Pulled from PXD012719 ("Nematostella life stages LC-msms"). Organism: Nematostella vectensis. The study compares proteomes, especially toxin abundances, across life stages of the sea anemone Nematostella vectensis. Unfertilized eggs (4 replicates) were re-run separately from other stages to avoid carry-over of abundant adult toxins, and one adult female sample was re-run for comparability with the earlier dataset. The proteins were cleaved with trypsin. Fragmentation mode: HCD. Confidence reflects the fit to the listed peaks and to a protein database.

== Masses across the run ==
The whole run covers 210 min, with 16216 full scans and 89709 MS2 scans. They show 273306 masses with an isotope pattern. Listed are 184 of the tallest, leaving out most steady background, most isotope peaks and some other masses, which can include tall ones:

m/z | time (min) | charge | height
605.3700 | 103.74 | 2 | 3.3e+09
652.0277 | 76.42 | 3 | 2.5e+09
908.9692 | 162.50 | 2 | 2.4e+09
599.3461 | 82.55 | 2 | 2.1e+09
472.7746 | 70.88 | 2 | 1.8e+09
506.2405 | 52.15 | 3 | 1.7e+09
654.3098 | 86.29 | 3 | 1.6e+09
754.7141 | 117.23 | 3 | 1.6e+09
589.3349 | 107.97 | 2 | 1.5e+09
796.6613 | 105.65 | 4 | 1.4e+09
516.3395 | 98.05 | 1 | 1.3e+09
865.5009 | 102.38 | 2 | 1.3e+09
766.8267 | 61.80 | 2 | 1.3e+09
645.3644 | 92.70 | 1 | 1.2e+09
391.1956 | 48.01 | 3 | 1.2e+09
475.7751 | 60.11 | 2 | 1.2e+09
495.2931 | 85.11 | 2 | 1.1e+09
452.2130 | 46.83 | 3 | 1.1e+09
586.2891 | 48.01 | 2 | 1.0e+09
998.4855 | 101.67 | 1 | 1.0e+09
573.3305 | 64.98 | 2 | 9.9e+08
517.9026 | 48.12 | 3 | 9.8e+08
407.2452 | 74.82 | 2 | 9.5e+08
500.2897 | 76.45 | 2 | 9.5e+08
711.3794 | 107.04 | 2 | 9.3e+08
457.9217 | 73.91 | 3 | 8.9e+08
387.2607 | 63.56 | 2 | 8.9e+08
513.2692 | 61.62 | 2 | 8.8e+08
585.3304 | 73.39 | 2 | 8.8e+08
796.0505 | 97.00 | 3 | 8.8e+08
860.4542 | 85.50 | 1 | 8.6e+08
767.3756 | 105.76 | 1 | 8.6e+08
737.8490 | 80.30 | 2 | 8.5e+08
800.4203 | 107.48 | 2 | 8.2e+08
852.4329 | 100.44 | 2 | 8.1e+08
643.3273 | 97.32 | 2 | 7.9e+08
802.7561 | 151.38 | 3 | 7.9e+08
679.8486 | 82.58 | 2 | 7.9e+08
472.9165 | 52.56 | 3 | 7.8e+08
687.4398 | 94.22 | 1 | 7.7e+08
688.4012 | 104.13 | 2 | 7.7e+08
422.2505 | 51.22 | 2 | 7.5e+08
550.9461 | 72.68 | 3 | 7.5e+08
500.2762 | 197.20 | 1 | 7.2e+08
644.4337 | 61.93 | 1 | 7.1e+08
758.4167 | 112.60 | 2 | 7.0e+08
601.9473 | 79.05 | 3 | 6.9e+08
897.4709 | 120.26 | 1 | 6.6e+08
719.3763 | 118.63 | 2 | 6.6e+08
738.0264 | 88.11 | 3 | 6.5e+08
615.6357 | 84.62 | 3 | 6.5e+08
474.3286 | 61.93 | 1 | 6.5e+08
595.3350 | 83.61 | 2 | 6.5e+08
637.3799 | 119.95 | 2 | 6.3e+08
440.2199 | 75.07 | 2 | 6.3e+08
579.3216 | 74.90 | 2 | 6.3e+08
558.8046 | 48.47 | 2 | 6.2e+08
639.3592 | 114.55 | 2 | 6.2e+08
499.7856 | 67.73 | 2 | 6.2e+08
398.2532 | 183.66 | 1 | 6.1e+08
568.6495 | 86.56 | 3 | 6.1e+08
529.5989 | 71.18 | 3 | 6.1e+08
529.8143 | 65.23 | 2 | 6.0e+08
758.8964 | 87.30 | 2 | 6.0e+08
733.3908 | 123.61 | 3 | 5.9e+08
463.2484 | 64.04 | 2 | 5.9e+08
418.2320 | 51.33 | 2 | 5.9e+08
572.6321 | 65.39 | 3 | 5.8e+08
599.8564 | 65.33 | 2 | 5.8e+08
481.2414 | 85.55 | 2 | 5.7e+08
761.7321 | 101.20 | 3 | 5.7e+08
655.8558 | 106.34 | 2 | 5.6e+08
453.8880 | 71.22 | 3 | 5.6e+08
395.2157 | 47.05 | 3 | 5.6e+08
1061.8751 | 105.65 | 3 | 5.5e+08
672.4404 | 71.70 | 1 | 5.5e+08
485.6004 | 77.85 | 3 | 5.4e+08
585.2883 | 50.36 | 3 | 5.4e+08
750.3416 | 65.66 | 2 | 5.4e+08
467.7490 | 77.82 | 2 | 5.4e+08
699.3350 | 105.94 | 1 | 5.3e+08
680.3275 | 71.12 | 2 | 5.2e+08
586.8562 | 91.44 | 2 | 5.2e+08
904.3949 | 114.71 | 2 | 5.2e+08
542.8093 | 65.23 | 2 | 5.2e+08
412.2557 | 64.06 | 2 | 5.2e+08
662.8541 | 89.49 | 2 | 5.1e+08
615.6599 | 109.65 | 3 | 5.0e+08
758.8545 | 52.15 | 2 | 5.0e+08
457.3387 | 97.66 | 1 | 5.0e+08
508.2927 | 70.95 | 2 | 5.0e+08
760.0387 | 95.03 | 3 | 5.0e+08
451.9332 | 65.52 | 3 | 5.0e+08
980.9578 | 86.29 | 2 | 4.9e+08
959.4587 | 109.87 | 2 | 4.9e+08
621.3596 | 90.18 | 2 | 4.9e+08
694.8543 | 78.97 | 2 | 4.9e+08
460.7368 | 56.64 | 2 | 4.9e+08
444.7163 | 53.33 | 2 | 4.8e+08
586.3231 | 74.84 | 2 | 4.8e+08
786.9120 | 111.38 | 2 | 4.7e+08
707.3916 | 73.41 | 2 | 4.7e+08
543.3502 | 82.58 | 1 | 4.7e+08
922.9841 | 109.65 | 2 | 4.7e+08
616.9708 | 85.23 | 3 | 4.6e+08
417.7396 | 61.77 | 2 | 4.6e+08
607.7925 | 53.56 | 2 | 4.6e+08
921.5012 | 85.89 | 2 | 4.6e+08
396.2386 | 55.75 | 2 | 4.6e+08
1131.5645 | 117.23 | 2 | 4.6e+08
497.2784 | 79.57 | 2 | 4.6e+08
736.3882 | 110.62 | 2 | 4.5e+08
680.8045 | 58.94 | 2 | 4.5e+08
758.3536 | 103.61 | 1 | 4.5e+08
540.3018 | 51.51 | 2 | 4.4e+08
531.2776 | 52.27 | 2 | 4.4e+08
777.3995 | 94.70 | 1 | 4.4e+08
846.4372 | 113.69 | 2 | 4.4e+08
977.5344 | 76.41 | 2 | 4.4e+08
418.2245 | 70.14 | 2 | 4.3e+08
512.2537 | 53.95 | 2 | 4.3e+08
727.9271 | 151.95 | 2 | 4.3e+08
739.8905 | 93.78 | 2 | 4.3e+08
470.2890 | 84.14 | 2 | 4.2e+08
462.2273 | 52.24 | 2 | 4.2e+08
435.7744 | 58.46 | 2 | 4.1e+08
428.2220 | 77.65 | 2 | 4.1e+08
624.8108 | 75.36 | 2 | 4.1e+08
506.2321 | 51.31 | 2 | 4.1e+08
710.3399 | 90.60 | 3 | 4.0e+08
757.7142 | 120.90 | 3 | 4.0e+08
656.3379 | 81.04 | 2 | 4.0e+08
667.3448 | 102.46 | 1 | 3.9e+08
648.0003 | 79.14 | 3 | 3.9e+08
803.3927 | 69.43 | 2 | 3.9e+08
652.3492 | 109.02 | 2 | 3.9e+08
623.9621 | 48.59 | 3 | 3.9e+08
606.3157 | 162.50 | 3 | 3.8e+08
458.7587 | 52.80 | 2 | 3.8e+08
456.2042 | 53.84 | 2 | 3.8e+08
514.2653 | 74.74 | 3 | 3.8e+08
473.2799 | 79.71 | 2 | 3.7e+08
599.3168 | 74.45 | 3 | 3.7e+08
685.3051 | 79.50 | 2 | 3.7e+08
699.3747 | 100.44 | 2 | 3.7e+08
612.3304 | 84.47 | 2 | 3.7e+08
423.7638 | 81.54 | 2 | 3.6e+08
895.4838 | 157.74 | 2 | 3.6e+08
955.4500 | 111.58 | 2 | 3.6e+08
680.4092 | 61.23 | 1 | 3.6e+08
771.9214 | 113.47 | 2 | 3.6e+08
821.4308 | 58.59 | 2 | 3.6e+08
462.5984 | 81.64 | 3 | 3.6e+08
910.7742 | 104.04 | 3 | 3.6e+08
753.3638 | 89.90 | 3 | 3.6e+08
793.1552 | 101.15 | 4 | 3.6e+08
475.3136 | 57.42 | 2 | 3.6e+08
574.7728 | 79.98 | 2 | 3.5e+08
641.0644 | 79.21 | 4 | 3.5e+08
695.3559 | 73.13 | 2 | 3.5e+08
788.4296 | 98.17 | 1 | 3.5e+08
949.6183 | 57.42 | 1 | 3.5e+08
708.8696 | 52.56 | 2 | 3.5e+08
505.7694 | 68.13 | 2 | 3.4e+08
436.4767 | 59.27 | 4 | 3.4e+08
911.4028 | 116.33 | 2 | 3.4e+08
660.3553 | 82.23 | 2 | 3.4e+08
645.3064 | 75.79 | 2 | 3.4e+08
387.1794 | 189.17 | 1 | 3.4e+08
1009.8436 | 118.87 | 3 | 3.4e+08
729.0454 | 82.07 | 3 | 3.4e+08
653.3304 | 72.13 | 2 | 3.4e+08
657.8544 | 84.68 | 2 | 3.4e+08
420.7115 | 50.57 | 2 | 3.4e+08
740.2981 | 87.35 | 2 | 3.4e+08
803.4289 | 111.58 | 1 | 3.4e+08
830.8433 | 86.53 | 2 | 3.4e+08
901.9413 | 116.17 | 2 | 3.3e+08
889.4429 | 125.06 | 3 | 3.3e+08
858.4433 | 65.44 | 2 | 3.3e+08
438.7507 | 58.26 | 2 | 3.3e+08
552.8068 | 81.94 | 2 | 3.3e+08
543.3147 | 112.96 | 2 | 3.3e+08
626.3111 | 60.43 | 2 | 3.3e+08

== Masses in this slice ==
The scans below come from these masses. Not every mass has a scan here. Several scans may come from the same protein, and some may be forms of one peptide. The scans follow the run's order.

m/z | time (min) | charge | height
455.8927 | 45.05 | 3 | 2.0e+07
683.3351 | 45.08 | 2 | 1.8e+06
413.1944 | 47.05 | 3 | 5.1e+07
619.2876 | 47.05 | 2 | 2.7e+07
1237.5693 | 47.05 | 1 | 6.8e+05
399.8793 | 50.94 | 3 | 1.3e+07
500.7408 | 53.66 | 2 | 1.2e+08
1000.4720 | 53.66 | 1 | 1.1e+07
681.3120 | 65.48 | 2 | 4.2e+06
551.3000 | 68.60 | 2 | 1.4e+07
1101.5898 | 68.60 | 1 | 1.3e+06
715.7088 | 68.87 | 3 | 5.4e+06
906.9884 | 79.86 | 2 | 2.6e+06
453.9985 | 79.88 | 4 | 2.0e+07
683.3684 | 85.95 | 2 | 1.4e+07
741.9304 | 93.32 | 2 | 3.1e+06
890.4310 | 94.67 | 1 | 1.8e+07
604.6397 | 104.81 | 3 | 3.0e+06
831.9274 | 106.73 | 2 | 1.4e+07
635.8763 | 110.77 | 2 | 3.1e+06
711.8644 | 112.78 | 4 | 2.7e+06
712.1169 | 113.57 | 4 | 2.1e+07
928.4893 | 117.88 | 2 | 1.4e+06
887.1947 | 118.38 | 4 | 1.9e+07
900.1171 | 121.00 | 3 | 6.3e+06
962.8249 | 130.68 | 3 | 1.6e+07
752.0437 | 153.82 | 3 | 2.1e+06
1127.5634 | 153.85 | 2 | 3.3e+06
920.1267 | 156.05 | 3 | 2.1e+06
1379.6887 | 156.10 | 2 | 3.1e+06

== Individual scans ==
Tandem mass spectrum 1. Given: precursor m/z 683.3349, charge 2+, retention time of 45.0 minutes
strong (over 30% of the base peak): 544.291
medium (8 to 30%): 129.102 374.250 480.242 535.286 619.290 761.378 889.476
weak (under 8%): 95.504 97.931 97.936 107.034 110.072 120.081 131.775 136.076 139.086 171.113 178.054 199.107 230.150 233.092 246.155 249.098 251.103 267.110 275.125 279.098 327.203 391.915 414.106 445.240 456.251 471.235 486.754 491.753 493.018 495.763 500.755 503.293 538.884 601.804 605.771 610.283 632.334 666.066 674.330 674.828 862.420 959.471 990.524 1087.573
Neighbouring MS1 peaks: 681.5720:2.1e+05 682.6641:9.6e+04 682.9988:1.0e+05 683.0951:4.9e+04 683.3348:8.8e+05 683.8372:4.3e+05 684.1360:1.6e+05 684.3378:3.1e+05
Matches:
1. YDPTKEEEARK | confident, 99%
Peak identities: 129.10 y1-H2O, 136.08 imm(Y), 171.11 internal PT-CO, 199.11 internal PT, 230.15 internal TK, 251.10 a2, 279.10 b2, 327.20 internal PTK, 374.25 y3, 445.24 y7++, 486.75 y8-H2O++, 495.76 y8++, 503.29 y4, 535.29 y9-H2O++, 544.29 y9++, 601.80 y10++, 610.28 b10++, 632.33 y5, 674.33 precursor-H2O++, 674.83 precursor-NH3++, 761.38 y6, 889.48 y7, 990.52 y8, 1087.57 y9

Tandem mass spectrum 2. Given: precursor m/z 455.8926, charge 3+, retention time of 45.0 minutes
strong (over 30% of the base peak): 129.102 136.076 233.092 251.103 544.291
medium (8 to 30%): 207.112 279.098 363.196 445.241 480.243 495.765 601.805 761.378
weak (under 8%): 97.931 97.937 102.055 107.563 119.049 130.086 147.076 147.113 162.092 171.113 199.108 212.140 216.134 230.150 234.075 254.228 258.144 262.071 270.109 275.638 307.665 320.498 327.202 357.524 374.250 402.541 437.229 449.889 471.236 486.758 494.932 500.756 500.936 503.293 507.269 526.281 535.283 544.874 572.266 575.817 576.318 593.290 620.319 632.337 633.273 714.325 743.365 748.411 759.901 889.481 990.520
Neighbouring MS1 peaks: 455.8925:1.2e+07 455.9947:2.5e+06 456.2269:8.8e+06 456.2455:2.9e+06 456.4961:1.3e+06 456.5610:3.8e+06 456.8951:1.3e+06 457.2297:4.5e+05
The same neutral mass as scan 1, at another charge and at about the same time. The peaks in common include that scan's y5, y6, y7, y7++, y8, y8++, y9++ and y10++.
Matches:
1. YDPTKEEEARK | confident, 99%
Peak identities: 102.06 imm(E), 129.10 y1-H2O, 130.09 y1-NH3, 136.08 imm(Y), 147.11 y1, 171.11 internal PT-CO, 199.11 internal PT, 212.14 internal TK-H2O, 230.15 internal TK, 251.10 a2, 258.14 internal KE, 279.10 b2, 307.67 y5-H2O++, 327.20 internal PTK, 363.20 y9+++, 374.25 y3, 445.24 y7++, 449.89 precursor-H2O+++, 486.76 y8-H2O++, 495.77 y8++, 503.29 y4, 535.28 y9-H2O++, 544.29 y9++, 593.29 y10-NH3++, 601.81 y10++, 632.34 y5, 743.37 y6-H2O, 761.38 y6, 889.48 y7, 990.52 y8

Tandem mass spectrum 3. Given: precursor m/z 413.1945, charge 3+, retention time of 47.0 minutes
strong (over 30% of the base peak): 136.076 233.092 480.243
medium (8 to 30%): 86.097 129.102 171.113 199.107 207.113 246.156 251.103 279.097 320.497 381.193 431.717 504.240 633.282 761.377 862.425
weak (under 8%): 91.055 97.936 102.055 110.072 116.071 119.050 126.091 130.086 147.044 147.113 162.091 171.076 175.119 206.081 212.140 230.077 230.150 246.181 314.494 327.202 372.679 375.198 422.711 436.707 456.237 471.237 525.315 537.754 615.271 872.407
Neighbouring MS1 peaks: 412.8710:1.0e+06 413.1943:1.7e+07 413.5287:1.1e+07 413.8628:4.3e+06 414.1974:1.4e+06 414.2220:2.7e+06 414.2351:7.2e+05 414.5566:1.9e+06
Against scan 1, this peptide measures about 128.09 Da lighter. Recurring here: that scan's b2. Shifted by that mass: that scan's y3 to 246.16 (y2 here), y4 to 375.20 (y3 here), y5 to 504.24 (y4 here), y6 to 633.28 (y5 here), y7 to 761.38 (y6 here).
Matches:
1. YDPTKEEEAR | confident, 99%
Peak identities: 102.06 imm(E), 136.08 imm(Y), 171.11 internal PT-CO, 175.12 y1, 199.11 internal PT, 212.14 internal TK-H2O, 230.15 internal TK, 246.16 y2, 251.10 a2, 279.10 b2, 320.50 y8+++, 327.20 internal PTK, 372.68 y6-NH3++, 375.20 y3, 381.19 y6++, 422.71 y7-H2O++, 431.72 y7++, 471.24 y8-H2O++, 480.24 y8++, 504.24 y4, 537.75 y9++, 615.27 y5-H2O, 633.28 y5, 761.38 y6, 862.43 y7

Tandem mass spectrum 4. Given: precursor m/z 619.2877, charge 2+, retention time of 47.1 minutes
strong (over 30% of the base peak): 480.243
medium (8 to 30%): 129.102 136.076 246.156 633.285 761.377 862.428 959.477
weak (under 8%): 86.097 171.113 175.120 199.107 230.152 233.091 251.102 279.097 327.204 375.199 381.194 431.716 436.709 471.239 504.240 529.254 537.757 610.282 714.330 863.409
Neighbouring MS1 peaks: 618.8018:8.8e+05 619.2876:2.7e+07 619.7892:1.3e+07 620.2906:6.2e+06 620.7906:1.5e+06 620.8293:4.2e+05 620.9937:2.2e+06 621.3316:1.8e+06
Same neutral mass as scan 3, at another charge and at about the same time. Shared peaks include that scan's y4, y5, y6, y6++, y7, y7++, y8++ and y9++.
Matches:
1. YDPTKEEEAR | confident, 99%
Peak identities: 136.08 imm(Y), 171.11 internal PT-CO, 175.12 y1, 199.11 internal PT, 230.15 internal TK, 246.16 y2, 251.10 a2, 279.10 b2, 327.20 internal PTK, 375.20 y3, 381.19 y6++, 431.72 y7++, 471.24 y8-H2O++, 480.24 y8++, 504.24 y4, 537.76 y9++, 610.28 precursor-H2O++, 633.29 y5, 714.33 internal PTKEEE, 761.38 y6, 862.43 y7, 959.48 y8

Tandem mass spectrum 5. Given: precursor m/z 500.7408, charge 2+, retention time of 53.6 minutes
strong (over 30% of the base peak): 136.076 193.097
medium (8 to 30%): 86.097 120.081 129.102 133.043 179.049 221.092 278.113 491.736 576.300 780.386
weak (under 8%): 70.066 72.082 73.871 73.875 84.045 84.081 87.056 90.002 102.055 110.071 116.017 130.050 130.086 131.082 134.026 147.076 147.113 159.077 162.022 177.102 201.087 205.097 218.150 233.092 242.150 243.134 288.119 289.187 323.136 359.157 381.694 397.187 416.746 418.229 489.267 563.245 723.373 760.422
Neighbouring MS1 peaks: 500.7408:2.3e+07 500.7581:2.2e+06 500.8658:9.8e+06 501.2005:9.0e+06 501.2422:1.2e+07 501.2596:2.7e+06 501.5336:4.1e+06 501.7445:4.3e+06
Matches:
1. GYGFSAEAAK | confident, 99%
Peak identities: 84.05 imm(E-H2O), 84.08 imm(K-NH3), 102.06 imm(E), 120.08 imm(F), 129.10 y1-H2O, 130.09 y1-NH3, 131.08 internal SA-CO, 136.08 imm(Y), 147.11 y1, 159.08 internal SA, 177.10 internal GF-CO, 193.10 a2, 201.09 internal AE, 205.10 internal GF, 218.15 y2, 221.09 b2, 278.11 b3, 288.12 internal SAE, 289.19 y3, 359.16 internal SAEA, 381.69 y8-H2O++, 418.23 y4, 489.27 y5, 491.74 precursor-H2O++, 576.30 y6, 723.37 y7, 780.39 y8

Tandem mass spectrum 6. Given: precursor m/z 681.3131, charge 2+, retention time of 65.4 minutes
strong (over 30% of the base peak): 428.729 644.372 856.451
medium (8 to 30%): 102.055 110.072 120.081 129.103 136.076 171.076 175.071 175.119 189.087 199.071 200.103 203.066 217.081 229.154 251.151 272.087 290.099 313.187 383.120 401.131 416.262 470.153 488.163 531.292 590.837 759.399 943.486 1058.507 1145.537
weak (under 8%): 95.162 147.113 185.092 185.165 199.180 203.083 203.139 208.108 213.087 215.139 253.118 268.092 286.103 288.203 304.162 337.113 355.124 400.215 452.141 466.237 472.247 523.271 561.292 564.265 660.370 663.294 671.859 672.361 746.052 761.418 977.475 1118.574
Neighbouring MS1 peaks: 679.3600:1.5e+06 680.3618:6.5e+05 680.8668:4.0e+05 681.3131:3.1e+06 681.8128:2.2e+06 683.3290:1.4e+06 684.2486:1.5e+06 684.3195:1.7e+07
Matches:
1. ESSDSPDLDQLR | confident, 99%
Peak identities: 102.06 a1, 175.07 internal SS, 175.12 y1, 185.09 internal SP, 189.09 a2, 199.07 b2-H2O, 203.07 internal SD, 213.09 internal PD, 217.08 b2, 272.09 internal SSD-H2O, 286.10 b3-H2O, 288.20 y2, 290.10 internal SSD, 401.13 b4-H2O, 416.26 y3, 428.73 y7++, 472.25 y8++, 488.16 b5-H2O, 531.29 y4, 564.27 y10-H2O++, 644.37 y5, 759.40 y6, 856.45 y7, 943.49 y8, 1058.51 y9, 1145.54 y10

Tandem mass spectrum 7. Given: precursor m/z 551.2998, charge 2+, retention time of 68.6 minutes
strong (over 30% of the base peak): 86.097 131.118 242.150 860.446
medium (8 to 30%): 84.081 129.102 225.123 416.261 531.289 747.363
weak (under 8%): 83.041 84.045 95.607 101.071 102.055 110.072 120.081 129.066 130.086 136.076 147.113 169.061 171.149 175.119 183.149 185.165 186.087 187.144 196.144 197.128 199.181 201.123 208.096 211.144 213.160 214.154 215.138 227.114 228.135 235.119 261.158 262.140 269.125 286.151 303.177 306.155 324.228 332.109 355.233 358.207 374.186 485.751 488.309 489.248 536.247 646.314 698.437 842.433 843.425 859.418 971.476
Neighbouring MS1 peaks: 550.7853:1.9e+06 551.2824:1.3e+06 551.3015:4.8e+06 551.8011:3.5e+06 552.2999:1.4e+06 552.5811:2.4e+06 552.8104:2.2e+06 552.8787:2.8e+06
Matches:
1. LQITDDLQR | confident, 99%
Peak identities: 84.05 imm(Q-NH3), 86.10 imm(L/I), 101.07 imm(Q), 175.12 y1, 187.14 internal IT-CO, 197.13 internal IT-H2O, 214.15 a2, 215.14 internal IT, 225.12 b2-NH3, 242.15 b2, 286.15 y2-NH3, 303.18 y2, 332.11 internal TDD, 355.23 b3, 374.19 y6++, 416.26 y3, 485.75 y8-H2O++, 531.29 y4, 646.31 y5, 747.36 y6, 842.43 y7-H2O, 843.43 y7-NH3, 860.45 y7, 971.48 y8-NH3

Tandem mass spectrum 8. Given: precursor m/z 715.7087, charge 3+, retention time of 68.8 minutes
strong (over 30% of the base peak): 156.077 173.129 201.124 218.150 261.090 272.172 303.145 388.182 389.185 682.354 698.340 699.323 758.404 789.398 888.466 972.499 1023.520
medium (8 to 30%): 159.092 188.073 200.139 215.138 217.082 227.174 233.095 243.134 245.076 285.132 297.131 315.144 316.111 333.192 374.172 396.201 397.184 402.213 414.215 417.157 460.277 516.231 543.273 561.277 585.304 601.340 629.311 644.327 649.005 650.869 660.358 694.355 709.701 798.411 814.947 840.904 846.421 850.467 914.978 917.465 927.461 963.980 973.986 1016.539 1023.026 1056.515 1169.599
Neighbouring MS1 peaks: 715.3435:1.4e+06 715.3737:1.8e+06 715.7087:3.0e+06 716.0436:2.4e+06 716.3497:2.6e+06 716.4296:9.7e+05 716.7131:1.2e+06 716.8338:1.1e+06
Matches:
1. VTDEAIKNEQKVEAELEAK as its M+1 isotope | confident, 99%
Peak identities: 173.13 a2, 200.14 y2-H2O, 201.12 b2, 218.15 y2, 316.11 internal DEA, 460.28 y4, 516.23 b5, 629.31 b6, 660.36 y6, 682.35 y18+++, 694.36 y12++, 709.70 precursor-NH3+++, 758.40 y13++, 789.40 y7, 814.95 y14++, 850.47 y15++, 888.47 y8, 914.98 y16++, 963.98 b17++, 972.50 y17++, 1023.03 y18++, 1023.52 y18++ iso1

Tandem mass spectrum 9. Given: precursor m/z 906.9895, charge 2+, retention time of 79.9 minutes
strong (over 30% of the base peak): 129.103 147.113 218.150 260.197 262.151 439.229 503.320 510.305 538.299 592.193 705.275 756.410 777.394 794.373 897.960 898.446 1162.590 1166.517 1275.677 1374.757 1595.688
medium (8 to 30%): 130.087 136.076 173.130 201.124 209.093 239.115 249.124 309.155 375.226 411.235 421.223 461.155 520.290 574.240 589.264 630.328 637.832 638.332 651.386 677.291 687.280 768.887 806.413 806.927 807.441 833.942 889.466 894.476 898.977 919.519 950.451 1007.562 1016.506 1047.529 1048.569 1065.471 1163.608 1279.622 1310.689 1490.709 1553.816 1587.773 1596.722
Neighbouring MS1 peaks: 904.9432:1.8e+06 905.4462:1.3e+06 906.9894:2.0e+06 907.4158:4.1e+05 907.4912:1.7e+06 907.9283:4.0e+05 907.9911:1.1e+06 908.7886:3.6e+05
Matches:
1. SLTHVLNELTSDKDLK | confident, 99%
Peak identities: 129.10 y1-H2O, 130.09 y1-NH3, 147.11 y1, 173.13 a2, 201.12 b2, 239.12 internal TH, 260.20 y2, 375.23 y3, 411.24 a4, 421.22 b4-H2O, 439.23 b4, 503.32 y4, 510.31 a5, 520.29 b5-H2O, 538.30 b5, 638.33 y11++, 651.39 b6, 756.41 y13++, 768.89 b14-NH3++, 777.39 b14++, 806.41 y7, 806.93 y14++, 833.94 b15++, 894.48 b8, 919.52 y8, 1007.56 b9, 1048.57 y9, 1162.59 y10, 1275.68 y11, 1374.76 y12

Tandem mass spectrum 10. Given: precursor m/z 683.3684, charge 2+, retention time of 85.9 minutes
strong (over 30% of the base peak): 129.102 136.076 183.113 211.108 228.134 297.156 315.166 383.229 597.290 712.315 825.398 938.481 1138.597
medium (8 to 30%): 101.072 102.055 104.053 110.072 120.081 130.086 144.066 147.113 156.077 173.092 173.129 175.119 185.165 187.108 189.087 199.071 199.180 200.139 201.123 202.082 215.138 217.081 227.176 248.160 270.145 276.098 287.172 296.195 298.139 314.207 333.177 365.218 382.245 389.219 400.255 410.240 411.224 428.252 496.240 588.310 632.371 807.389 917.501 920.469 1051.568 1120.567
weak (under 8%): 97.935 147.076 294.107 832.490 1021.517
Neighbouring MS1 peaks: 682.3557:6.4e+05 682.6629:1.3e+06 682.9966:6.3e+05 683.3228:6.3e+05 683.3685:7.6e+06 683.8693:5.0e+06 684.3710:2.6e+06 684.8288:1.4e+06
Matches:
1. LNSLILDTYGEK | confident, 99%
Peak identities: 102.06 imm(E), 129.10 y1-H2O, 130.09 y1-NH3, 136.08 imm(Y), 147.11 y1, 173.13 internal SL-CO, 183.11 internal SL-H2O, 189.09 internal DT-CO, 199.07 internal DT-H2O, 199.18 internal LI-CO, 200.14 a2, 201.12 internal SL, 202.08 internal NS, 211.11 b2-NH3, 217.08 internal DT, 227.18 internal LI, 228.13 b2, 287.17 a3, 296.20 internal SLI-H2O, 297.16 b3-H2O, 298.14 b3-NH3, 314.21 internal SLI, 315.17 b3, 333.18 y3, 400.26 a4, 410.24 b4-H2O, 411.22 b4-NH3, 428.25 b4, 496.24 y4, 597.29 y5, 712.32 y6, 807.39 y7-H2O, 825.40 y7, 920.47 y8-H2O, 938.48 y8, 1051.57 y9, 1138.60 y10

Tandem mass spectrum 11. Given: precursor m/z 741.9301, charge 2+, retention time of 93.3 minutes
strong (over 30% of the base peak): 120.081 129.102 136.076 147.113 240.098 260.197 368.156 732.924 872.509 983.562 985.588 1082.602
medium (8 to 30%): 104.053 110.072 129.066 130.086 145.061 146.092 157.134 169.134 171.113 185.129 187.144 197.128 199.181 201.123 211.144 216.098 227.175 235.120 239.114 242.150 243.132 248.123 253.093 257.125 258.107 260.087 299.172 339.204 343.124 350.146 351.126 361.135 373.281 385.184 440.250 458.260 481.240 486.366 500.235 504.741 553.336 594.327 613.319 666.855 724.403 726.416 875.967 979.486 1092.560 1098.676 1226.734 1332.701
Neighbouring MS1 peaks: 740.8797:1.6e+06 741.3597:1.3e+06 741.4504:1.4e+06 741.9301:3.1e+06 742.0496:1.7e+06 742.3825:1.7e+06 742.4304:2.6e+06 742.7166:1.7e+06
Matches:
1. QQQLLEQEILLK | confident, 99%
Peak identities: 129.10 y1-H2O, 130.09 y1-NH3, 147.11 y1, 199.18 internal LL-CO, 227.18 internal LL, 239.11 b2-H2O, 240.10 b2-NH3, 242.15 internal QL, 243.13 internal LE, 257.13 b2, 258.11 internal EQ, 260.20 y2, 368.16 b3-NH3, 373.28 y3, 385.18 b3, 481.24 b4-NH3, 486.37 y4, 500.24 internal LEQE, 594.33 b5-NH3, 732.92 precursor-H2O++, 872.51 y7, 979.49 b8-H2O, 985.59 y8, 1092.56 b9-H2O, 1098.68 y9, 1226.73 y10

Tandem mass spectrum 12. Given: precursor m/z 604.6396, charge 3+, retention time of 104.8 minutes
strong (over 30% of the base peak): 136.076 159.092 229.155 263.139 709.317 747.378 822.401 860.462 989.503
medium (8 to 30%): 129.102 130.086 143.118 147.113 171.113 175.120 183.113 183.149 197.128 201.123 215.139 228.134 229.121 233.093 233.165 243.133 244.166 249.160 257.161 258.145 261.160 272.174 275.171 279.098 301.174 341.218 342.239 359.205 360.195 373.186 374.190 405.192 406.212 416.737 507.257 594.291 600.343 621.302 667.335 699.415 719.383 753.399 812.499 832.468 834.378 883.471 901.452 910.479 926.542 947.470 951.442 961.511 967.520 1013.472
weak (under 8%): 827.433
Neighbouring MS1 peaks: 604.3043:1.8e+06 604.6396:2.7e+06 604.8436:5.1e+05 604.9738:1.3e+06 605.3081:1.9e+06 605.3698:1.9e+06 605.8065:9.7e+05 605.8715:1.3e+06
Matches:
1. SGLRDAFLELDSTMQK as its M+1 isotope | confident, 99%
Peak identities: 129.10 y1-H2O, 130.09 y1-NH3, 147.11 y1, 257.16 y2-H2O, 258.15 b3, 275.17 y2, 374.19 b7++, 406.21 y3, 507.26 y4, 594.29 y5, 709.32 y6, 719.38 a7, 747.38 b7, 822.40 y7, 832.47 a8, 860.46 b8, 951.44 y8, 961.51 a9, 989.50 b9

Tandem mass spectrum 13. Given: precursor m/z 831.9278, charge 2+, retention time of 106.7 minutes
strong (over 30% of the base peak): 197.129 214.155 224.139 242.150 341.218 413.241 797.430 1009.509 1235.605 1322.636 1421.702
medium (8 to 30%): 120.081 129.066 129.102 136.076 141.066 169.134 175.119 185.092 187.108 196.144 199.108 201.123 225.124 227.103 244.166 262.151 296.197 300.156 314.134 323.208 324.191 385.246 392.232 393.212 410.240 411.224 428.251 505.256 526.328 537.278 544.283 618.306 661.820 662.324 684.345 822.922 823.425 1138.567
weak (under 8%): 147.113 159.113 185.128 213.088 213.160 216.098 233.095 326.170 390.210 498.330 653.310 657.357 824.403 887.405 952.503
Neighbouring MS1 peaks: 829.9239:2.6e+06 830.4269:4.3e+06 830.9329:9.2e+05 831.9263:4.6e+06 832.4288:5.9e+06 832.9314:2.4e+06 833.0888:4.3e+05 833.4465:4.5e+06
Matches:
1. QLVSPEPDIFFQSR | confident, 99%
Peak identities: 120.08 imm(F), 159.11 internal VS-CO, 175.12 y1, 185.09 internal SP, 187.11 internal VS, 199.11 internal PE-CO, 213.09 internal PD, 213.16 internal LV, 214.16 a2, 216.10 internal QS, 224.14 b2-H2O, 225.12 b2-NH3, 227.10 internal PE, 242.15 b2, 262.15 y2, 314.13 internal SPE, 323.21 b3-H2O, 324.19 b3-NH3, 326.17 internal PDI, 341.22 b3, 390.21 y3, 410.24 b4-H2O, 411.22 b4-NH3, 428.25 b4, 505.26 y8++, 537.28 y4, 618.31 y10++, 653.31 y11-NH3++, 661.82 y11++, 662.32 y11++ iso1, 684.35 y5, 797.43 y6, 822.92 precursor-H2O++, 823.43 precursor-H2O++ iso1, 1009.51 y8, 1235.61 y10, 1322.64 y11, 1421.70 y12

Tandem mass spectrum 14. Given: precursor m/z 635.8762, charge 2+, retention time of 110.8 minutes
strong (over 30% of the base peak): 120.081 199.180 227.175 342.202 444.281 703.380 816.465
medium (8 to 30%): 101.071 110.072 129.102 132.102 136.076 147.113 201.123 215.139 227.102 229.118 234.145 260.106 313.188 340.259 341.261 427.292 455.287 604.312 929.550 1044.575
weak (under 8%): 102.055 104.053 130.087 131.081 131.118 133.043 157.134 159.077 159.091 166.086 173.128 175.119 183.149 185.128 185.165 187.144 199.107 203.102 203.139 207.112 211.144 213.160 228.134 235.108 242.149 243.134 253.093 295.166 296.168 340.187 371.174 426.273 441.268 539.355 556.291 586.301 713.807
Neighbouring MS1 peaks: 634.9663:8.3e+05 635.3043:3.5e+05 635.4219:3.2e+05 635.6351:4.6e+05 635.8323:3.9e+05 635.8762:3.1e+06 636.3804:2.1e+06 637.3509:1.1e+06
Matches:
1. LLDILVC[+57.0215]PLSK | confident, 99%
Peak identities: 129.10 y1-H2O, 130.09 y1-NH3, 133.04 imm(C(cam)), 147.11 y1, 173.13 internal LS-CO, 183.15 internal PL-CO, 185.17 internal LV-CO, 199.18 a2, 201.12 internal LS, 211.14 internal PL, 213.16 internal LV, 227.18 b2, 229.12 internal LD, 234.15 y2, 260.11 internal VC[+57.0215], 342.20 b3, 371.17 internal C[+57.0215]PL, 426.27 y4-H2O, 427.29 a4, 441.27 internal DILV, 444.28 y4, 455.29 b4, 586.30 y5-H2O, 604.31 y5, 703.38 y6, 816.47 y7, 929.55 y8, 1044.58 y9

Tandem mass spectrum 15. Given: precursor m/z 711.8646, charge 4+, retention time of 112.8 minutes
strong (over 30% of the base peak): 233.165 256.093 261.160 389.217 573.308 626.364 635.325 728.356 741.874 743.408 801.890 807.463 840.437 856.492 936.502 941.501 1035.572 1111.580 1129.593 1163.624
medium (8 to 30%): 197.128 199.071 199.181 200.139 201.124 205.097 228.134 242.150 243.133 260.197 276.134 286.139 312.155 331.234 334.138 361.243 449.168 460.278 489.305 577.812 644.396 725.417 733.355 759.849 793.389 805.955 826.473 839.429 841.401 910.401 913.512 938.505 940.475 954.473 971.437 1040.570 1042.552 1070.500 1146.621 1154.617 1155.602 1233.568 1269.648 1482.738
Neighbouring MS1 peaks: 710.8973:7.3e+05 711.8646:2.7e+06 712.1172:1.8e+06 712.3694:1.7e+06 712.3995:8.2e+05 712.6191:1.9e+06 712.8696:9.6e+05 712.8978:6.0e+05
Matches:
1. KWIDTVLGESIFGEN[+0.9840]GGVDTVHQTLK | confident, 99%
Peak identities: 260.20 y2, 334.14 internal FGE, 361.24 y3, 449.17 internal FGEN[+0.9840], 489.31 y4, 577.81 y11++, 626.36 y5, 635.33 y12++, 725.42 y6, 728.36 y14++, 743.41 b6, 793.39 y15-NH3++, 801.89 y15++, 826.47 y7, 856.49 b7, 913.51 b8, 941.50 y8, 1040.57 y9, 1042.55 b9, 1111.58 b10-H2O, 1129.59 b10, 1154.62 y11, 1269.65 y12

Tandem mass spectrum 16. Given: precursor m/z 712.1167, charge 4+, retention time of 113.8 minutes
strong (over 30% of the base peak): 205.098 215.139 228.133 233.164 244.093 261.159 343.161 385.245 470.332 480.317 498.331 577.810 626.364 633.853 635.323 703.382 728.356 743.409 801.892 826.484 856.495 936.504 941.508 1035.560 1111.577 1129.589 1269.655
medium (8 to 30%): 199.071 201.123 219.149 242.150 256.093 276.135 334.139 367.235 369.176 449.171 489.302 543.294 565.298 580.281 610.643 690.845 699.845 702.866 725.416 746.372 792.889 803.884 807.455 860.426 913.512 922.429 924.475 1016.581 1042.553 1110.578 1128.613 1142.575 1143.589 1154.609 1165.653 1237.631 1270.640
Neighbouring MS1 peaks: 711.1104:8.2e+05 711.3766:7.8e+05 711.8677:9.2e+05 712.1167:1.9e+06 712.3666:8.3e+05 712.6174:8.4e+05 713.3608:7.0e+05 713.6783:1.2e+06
Matches:
1. KWIDTVLGESIFGEN[+0.9840]GGVDTVHQTLK as its M+1 isotope | probable, 90%
Peak identities: 201.12 internal TV, 205.10 internal FG, 215.14 internal TL, 233.16 internal IF-CO, 261.16 internal IF, 334.14 internal FGE, 489.30 y4, 543.29 b4, 565.30 b10++, 577.81 y11++, 626.36 y5, 635.32 y12++, 690.85 y13-H2O++, 699.85 y13++, 728.36 y14++, 743.41 b6, 792.89 y15-H2O++, 801.89 y15++, 826.48 y7, 856.50 b7, 913.51 b8, 924.48 y8-NH3, 941.51 y8, 1042.55 b9, 1111.58 b10-H2O, 1129.59 b10, 1142.58 y22-H2O++, 1154.61 y11, 1269.66 y12

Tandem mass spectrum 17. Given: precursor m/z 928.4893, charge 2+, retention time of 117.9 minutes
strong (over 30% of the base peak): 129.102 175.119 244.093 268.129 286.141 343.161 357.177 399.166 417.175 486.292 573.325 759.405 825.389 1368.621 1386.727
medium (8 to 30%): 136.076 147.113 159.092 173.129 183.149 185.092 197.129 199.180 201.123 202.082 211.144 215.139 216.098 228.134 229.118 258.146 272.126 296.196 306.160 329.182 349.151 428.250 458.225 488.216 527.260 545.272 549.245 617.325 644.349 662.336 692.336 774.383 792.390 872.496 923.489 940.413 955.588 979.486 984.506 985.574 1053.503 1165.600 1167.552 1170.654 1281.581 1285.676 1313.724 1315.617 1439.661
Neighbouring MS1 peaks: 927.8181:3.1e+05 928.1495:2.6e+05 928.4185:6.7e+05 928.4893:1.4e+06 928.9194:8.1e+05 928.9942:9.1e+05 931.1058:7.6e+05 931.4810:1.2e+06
Matches:
1. IDQITDGQLLWSPLEK | confident, 99%
Peak identities: 129.10 y1-H2O, 147.11 y1, 159.09 imm(W), 201.12 a2, 229.12 b2, 258.15 y2-H2O, 329.18 a3, 357.18 b3, 458.23 internal DQIT, 486.29 y4, 573.33 y5, 759.41 y6, 872.50 y7, 984.51 b9, 985.57 y8, 1170.65 y10, 1285.68 y11, 1386.73 y12

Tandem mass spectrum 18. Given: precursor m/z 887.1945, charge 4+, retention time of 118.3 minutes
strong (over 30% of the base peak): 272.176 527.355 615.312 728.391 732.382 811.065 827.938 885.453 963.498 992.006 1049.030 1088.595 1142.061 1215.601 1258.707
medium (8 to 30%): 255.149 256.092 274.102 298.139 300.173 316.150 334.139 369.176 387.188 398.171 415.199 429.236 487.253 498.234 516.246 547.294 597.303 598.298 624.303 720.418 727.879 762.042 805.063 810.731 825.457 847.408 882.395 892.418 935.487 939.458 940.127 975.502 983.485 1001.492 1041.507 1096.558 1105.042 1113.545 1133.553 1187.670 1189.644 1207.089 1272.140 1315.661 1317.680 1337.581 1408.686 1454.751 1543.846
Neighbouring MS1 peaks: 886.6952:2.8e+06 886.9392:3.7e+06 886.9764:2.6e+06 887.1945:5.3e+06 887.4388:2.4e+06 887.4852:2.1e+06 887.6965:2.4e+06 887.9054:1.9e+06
Matches:
1. WIDTVLGESIFGENGGVDTVHQTLKDGQVLC[+57.0215]R as its M+2 isotope | confident, 99%
Peak identities: 256.09 internal GES-H2O, 272.18 a2, 274.10 internal GES, 298.14 internal DTV-H2O, 300.17 b2, 316.15 internal DTV, 334.14 internal FGE, 387.19 internal LGES, 415.20 b3, 429.24 internal IDTV, 498.23 b4-H2O, 516.25 b4, 597.30 b5-H2O, 615.31 b5, 727.88 y12++, 728.39 b6, 732.38 y6, 810.73 y22+++, 811.07 y22+++ iso1, 827.94 y14++, 847.41 y7, 885.45 y15++, 939.46 y26+++, 963.50 y17++, 975.50 y8, 983.49 b9-H2O, 992.01 y18++, 1001.49 b9, 1049.03 y19++, 1088.60 y9, 1096.56 b10-H2O, 1105.04 b21-H2O++, 1113.55 y20++, 1133.55 y21-NH3++, 1142.06 y21++, 1189.64 y10, 1207.09 y22-NH3++, 1215.60 y22++, 1272.14 y23++, 1315.66 y24++, 1317.68 y11, 1408.69 y26++, 1454.75 y12

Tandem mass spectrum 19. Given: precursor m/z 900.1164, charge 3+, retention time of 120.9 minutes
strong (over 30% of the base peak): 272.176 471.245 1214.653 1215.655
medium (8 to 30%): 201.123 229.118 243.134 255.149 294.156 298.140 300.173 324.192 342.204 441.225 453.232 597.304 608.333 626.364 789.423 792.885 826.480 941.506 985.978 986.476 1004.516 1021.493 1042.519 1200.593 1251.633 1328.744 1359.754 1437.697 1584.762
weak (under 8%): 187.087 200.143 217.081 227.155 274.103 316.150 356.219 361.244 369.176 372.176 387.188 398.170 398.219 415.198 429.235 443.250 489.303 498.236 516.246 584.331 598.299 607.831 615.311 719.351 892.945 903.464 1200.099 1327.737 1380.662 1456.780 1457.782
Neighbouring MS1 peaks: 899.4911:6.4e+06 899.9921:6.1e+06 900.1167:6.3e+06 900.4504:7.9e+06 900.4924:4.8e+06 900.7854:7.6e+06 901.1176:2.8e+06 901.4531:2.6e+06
Relative to scan 15, the neutral mass is about 146.10 Da lighter. The peaks in common include that scan's y3, y4, y5, y7 and y8.
Matches:
1. WIDTVLGESIFGEN[-17.0265]GGVDTVHQTLK | likely, 70%
2. other | unlikely, 30%
Peak identities: 272.18 a2, 274.10 internal GES, 298.14 internal DTV-H2O, 300.17 b2, 316.15 internal DTV, 361.24 y3, 387.19 internal LGES, 415.20 b3, 429.24 internal IDTV, 489.30 y4, 498.24 b4-H2O, 516.25 b4, 597.30 b5-H2O, 615.31 b5, 626.36 y5, 719.35 y14++, 792.89 y15++, 826.48 y7, 892.95 y17++, 941.51 y8, 985.98 y19++, 986.48 y19++ iso1, 1042.52 y20++, 1200.10 y23++, 1200.59 y23++ iso1, 1251.63 y12, 1437.70 y14, 1584.76 y15

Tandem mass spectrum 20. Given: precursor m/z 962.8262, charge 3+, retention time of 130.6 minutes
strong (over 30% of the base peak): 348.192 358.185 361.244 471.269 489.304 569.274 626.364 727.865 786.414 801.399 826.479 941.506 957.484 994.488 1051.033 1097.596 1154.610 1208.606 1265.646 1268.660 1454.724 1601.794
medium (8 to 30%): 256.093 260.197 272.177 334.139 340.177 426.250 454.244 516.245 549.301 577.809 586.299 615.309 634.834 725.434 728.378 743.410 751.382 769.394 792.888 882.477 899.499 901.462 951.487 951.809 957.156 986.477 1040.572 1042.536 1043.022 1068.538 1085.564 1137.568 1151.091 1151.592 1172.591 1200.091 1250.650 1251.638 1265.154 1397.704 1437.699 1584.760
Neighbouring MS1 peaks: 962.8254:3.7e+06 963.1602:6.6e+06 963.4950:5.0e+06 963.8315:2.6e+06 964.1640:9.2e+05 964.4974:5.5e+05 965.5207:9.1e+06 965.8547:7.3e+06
Against scan 15, the neutral mass is about 42.03 Da heavier. The peaks in common include scan 15's y4, y5, y6, y7, y8, y9, y11 and y11++.
Matches:
1. [+43.0058]-KWIDTVLGESIFGENGGVDTVHQTLK | probable, 90%
Peak identities: 260.20 y2, 334.14 internal FGE, 340.18 b2-H2O, 348.19 internal SIF, 358.19 b2, 361.24 y3, 454.24 b3-NH3, 471.27 b3, 489.30 y4, 516.25 internal WIDT, 549.30 y10++, 569.27 b4-NH3, 577.81 y11++, 586.30 b4, 626.36 y5, 634.83 y12++, 725.43 y6, 727.87 y14++, 769.39 b6-NH3, 786.41 b6, 792.89 y15-NH3++, 801.40 y15++, 826.48 y7, 882.48 b7-NH3, 899.50 b7, 901.46 y17++, 941.51 y8, 957.16 precursor-NH3+++, 957.48 precursor-NH3+++ iso1, 994.49 y19++, 1040.57 y9, 1051.03 y20++, 1068.54 b9-NH3, 1085.56 b9, 1097.60 y10, 1151.09 y22++, 1151.59 y22++ iso1, 1154.61 y11, 1172.59 b10, 1200.09 y23-NH3++, 1208.61 y23++, 1250.65 y12-H2O, 1251.64 y12-NH3, 1265.15 y24++, 1265.65 y24++ iso1, 1268.66 y12, 1397.70 y13, 1437.70 y14-NH3, 1454.72 y14, 1584.76 y15-NH3, 1601.79 y15

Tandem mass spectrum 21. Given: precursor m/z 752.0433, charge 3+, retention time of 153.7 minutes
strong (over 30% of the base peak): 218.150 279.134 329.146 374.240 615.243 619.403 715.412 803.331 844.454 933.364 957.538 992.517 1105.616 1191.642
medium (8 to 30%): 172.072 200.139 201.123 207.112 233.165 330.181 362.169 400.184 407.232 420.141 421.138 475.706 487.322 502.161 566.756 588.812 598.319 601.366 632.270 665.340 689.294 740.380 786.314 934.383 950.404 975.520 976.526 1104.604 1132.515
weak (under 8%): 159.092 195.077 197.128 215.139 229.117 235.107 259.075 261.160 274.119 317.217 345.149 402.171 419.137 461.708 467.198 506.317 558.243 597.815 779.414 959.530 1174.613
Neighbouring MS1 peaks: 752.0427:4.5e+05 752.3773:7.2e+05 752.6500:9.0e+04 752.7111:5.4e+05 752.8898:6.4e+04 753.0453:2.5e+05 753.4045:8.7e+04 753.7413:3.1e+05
Matches:
1. QM[+15.9949]ENIGNFLSFIENNLGVAK | confident, 99%
Peak identities: 172.07 internal GN, 200.14 y2-H2O, 201.12 y2-NH3, 207.11 internal SF-CO, 218.15 y2, 233.17 internal FL-CO, 235.11 internal SF, 259.08 b2-NH3, 261.16 internal FL, 317.22 y3, 374.24 y4, 487.32 y5, 502.16 b4-NH3, 601.37 y6, 615.24 b5-NH3, 632.27 b5, 689.29 b6, 715.41 y7, 786.31 b7-NH3, 803.33 b7, 844.45 y8, 950.40 b8, 957.54 y9, 1104.60 y10, 1105.62 y10 iso1, 1132.52 b10-H2O, 1174.61 y11-NH3, 1191.64 y11

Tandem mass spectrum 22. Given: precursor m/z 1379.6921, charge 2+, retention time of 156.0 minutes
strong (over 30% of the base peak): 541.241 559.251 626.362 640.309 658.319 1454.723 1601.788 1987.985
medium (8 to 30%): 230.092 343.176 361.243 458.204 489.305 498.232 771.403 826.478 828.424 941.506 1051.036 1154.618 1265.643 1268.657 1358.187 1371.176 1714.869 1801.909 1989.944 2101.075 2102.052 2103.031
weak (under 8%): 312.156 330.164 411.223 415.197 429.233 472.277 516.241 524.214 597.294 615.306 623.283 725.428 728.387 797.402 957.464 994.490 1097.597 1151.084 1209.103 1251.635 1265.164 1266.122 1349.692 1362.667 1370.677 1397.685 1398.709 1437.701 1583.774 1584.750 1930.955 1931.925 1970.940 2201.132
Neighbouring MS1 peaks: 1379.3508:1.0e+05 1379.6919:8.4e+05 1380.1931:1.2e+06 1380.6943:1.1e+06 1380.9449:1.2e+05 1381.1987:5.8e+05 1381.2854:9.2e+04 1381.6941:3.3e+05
Compared with scan 20, the neutral mass is about 128.09 Da lighter. The peaks in common include scan 20's y11, y12, y13, y14, y15, y19++, y20++ and y22++. Moved by the same mass: that scan's b2 to 230.09 (b1 here), b3 to 343.18 (b2 here), b4 to 458.20 (b3 here), b6 to 658.32 (b5 here), b7 to 771.40 (b6 here).
Matches:
1. [+43.0058]-WIDTVLGESIFGENGGVDTVHQTLK | probable, 90%
Peak identities: 230.09 b1, 312.16 internal IDT-H2O, 330.16 internal IDT, 343.18 b2, 361.24 y3, 429.23 internal IDTV, 458.20 b3, 472.28 y4-NH3, 489.31 y4, 541.24 b4-H2O, 559.25 b4, 626.36 y5, 640.31 b5-H2O, 658.32 b5, 725.43 y6, 771.40 b6, 826.48 y7, 828.42 b7, 941.51 y8, 957.46 b8, 994.49 y19++, 1051.04 y20++, 1097.60 y10, 1151.08 y22++, 1154.62 y11, 1251.64 y12-NH3, 1268.66 y12, 1370.68 precursor-H2O++, 1371.18 precursor-NH3++, 1397.69 y13, 1437.70 y14-NH3, 1454.72 y14, 1583.77 y15-H2O, 1584.75 y15-NH3, 1601.79 y15, 1714.87 y16, 1801.91 y17, 1930.96 y18, 1970.94 y19-NH3, 1987.99 y19, 2101.08 y20

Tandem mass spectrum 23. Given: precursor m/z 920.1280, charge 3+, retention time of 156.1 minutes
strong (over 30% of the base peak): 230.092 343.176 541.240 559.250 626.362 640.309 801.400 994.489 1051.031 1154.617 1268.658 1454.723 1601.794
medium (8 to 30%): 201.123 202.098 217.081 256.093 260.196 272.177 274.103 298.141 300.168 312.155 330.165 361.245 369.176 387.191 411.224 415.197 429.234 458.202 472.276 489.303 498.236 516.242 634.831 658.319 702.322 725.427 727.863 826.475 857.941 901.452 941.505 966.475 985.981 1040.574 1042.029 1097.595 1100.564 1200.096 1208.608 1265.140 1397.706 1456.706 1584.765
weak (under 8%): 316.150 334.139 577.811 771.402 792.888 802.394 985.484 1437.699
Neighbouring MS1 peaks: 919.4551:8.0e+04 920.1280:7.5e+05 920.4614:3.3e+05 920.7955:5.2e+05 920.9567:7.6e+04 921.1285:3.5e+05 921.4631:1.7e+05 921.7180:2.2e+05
Same neutral mass as scan 22, at another charge and at about the same time. Recurring here: that scan's y10, y11, y12, y13, y14, y15, y19++ and y20++.
Matches:
1. [+43.0058]-WIDTVLGESIFGENGGVDTVHQTLK | probable, 90%
Peak identities: 201.12 internal TV, 202.10 a1, 217.08 internal DT, 230.09 b1, 256.09 internal GES-H2O, 260.20 y2, 274.10 internal GES, 298.14 internal DTV-H2O, 312.16 internal IDT-H2O, 316.15 internal DTV, 330.17 internal IDT, 334.14 internal FGE, 343.18 b2, 361.25 y3, 429.23 internal IDTV, 458.20 b3, 472.28 y4-NH3, 489.30 y4, 541.24 b4-H2O, 559.25 b4, 577.81 y11++, 626.36 y5, 634.83 y12++, 640.31 b5-H2O, 658.32 b5, 725.43 y6, 727.86 y14++, 771.40 b6, 792.89 y15-NH3++, 801.40 y15++, 826.48 y7, 857.94 y16++, 901.45 y17++, 941.51 y8, 985.48 y19-H2O++, 985.98 y19-NH3++, 994.49 y19++, 1040.57 y9, 1042.03 y20-H2O++, 1051.03 y20++, 1097.60 y10, 1100.56 y21++, 1154.62 y11, 1200.10 y23-NH3++, 1208.61 y23++, 1265.14 y24++, 1268.66 y12, 1397.71 y13, 1437.70 y14-NH3, 1454.72 y14, 1584.77 y15-NH3, 1601.79 y15

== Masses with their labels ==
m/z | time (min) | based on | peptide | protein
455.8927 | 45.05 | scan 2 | YDPTKEEEARK | Calponin-homology (CH) domain-containing protein (A7RPB8)
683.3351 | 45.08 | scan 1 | YDPTKEEEARK | Calponin-homology (CH) domain-containing protein (A7RPB8)
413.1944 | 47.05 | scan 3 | YDPTKEEEAR | Calponin-homology (CH) domain-containing protein (A7RPB8)
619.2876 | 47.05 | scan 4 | YDPTKEEEAR | Calponin-homology (CH) domain-containing protein (A7RPB8)
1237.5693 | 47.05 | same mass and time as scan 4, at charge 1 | YDPTKEEEAR | Calponin-homology (CH) domain-containing protein (A7RPB8)
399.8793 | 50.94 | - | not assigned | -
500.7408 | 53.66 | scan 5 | GYGFSAEAAK | Calponin-homology (CH) domain-containing protein (A7RPB8)
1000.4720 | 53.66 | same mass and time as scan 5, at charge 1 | GYGFSAEAAK | Calponin-homology (CH) domain-containing protein (A7RPB8)
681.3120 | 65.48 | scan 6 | ESSDSPDLDQLR | PPM-type phosphatase domain-containing protein (A7SJS2)
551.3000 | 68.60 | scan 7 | LQITDDLQR | PPM-type phosphatase domain-containing protein (A7SJS2)
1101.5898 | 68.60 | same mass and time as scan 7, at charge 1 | LQITDDLQR | PPM-type phosphatase domain-containing protein (A7SJS2)
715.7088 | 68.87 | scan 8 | VTDEAIKNEQKVEAELEAK as its M+1 isotope | PPM-type phosphatase domain-containing protein (A7SJS2)
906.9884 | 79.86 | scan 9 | SLTHVLNELTSDKDLK | All-trans-retinol 13,14-reductase (A7RY06)
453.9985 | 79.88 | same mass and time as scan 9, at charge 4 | SLTHVLNELTSDKDLK | All-trans-retinol 13,14-reductase (A7RY06)
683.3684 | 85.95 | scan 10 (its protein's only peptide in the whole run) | LNSLILDTYGEK | Serine protease K12H4.7 (A7RYG7) (rests on one peptide)
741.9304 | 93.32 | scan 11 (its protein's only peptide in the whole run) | QQQLLEQEILLK | WW domain-containing protein (A7SLN5) (rests on one peptide)
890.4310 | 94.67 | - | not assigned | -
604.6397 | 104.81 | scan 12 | SGLRDAFLELDSTMQK as its M+1 isotope | PPM-type phosphatase domain-containing protein (A7SJS2)
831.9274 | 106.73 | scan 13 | QLVSPEPDIFFQSR | PPM-type phosphatase domain-containing protein (A7SJS2)
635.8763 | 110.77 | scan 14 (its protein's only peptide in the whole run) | LLDILVC[+57.0215]PLSK | Protein preY, mitochondrial (A7S3Z0) (rests on one peptide)
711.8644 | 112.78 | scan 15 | KWIDTVLGESIFGEN[+0.9840]GGVDTVHQTLK | Calponin-homology (CH) domain-containing protein (A7RPB8)
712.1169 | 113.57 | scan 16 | KWIDTVLGESIFGEN[+0.9840]GGVDTVHQTLK as its M+1 isotope | Calponin-homology (CH) domain-containing protein (A7RPB8)
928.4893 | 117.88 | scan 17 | IDQITDGQLLWSPLEK | All-trans-retinol 13,14-reductase (A7RY06)
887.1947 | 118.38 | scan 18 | WIDTVLGESIFGENGGVDTVHQTLKDGQVLC[+57.0215]R as its M+2 isotope | Calponin-homology (CH) domain-containing protein (A7RPB8)
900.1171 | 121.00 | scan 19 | WIDTVLGESIFGEN[-17.0265]GGVDTVHQTLK (uncertain) | Calponin-homology (CH) domain-containing protein (A7RPB8), if the peptide is right
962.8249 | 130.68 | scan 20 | [+43.0058]-KWIDTVLGESIFGENGGVDTVHQTLK | Calponin-homology (CH) domain-containing protein (A7RPB8)
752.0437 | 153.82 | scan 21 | QM[+15.9949]ENIGNFLSFIENNLGVAK | Calponin-homology (CH) domain-containing protein (A7RPB8)
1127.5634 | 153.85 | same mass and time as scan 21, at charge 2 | QM[+15.9949]ENIGNFLSFIENNLGVAK | Calponin-homology (CH) domain-containing protein (A7RPB8)
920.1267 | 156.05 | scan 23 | [+43.0058]-WIDTVLGESIFGENGGVDTVHQTLK | Calponin-homology (CH) domain-containing protein (A7RPB8)
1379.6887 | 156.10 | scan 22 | [+43.0058]-WIDTVLGESIFGENGGVDTVHQTLK | Calponin-homology (CH) domain-containing protein (A7RPB8)

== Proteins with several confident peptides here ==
- Scans 1, 2, 3, 4, 5, 15, 16, 18, 20, 21, 22 and 23: 7 peptides of Calponin-homology (CH) domain-containing protein (NEMVEDRAFT_v1g88915, A7RPB8). These scans cover residues 7-16, 22-64 and 84-103 of its 171 residues. Scan 19 may belong here too.
- Scans 6, 7, 8, 12 and 13: 5 peptides of PPM-type phosphatase domain-containing protein (NEMVEDRAFT_v1g213347, A7SJS2). These scans cover residues 91-118, 217-230, 261-269 and 300-318 of its 358 residues.
- Scans 9 and 17: 2 peptides of All-trans-retinol 13,14-reductase (NEMVEDRAFT_v1g183264, A7RY06). These scans cover residues 154-169 and 259-274 of its 626 residues.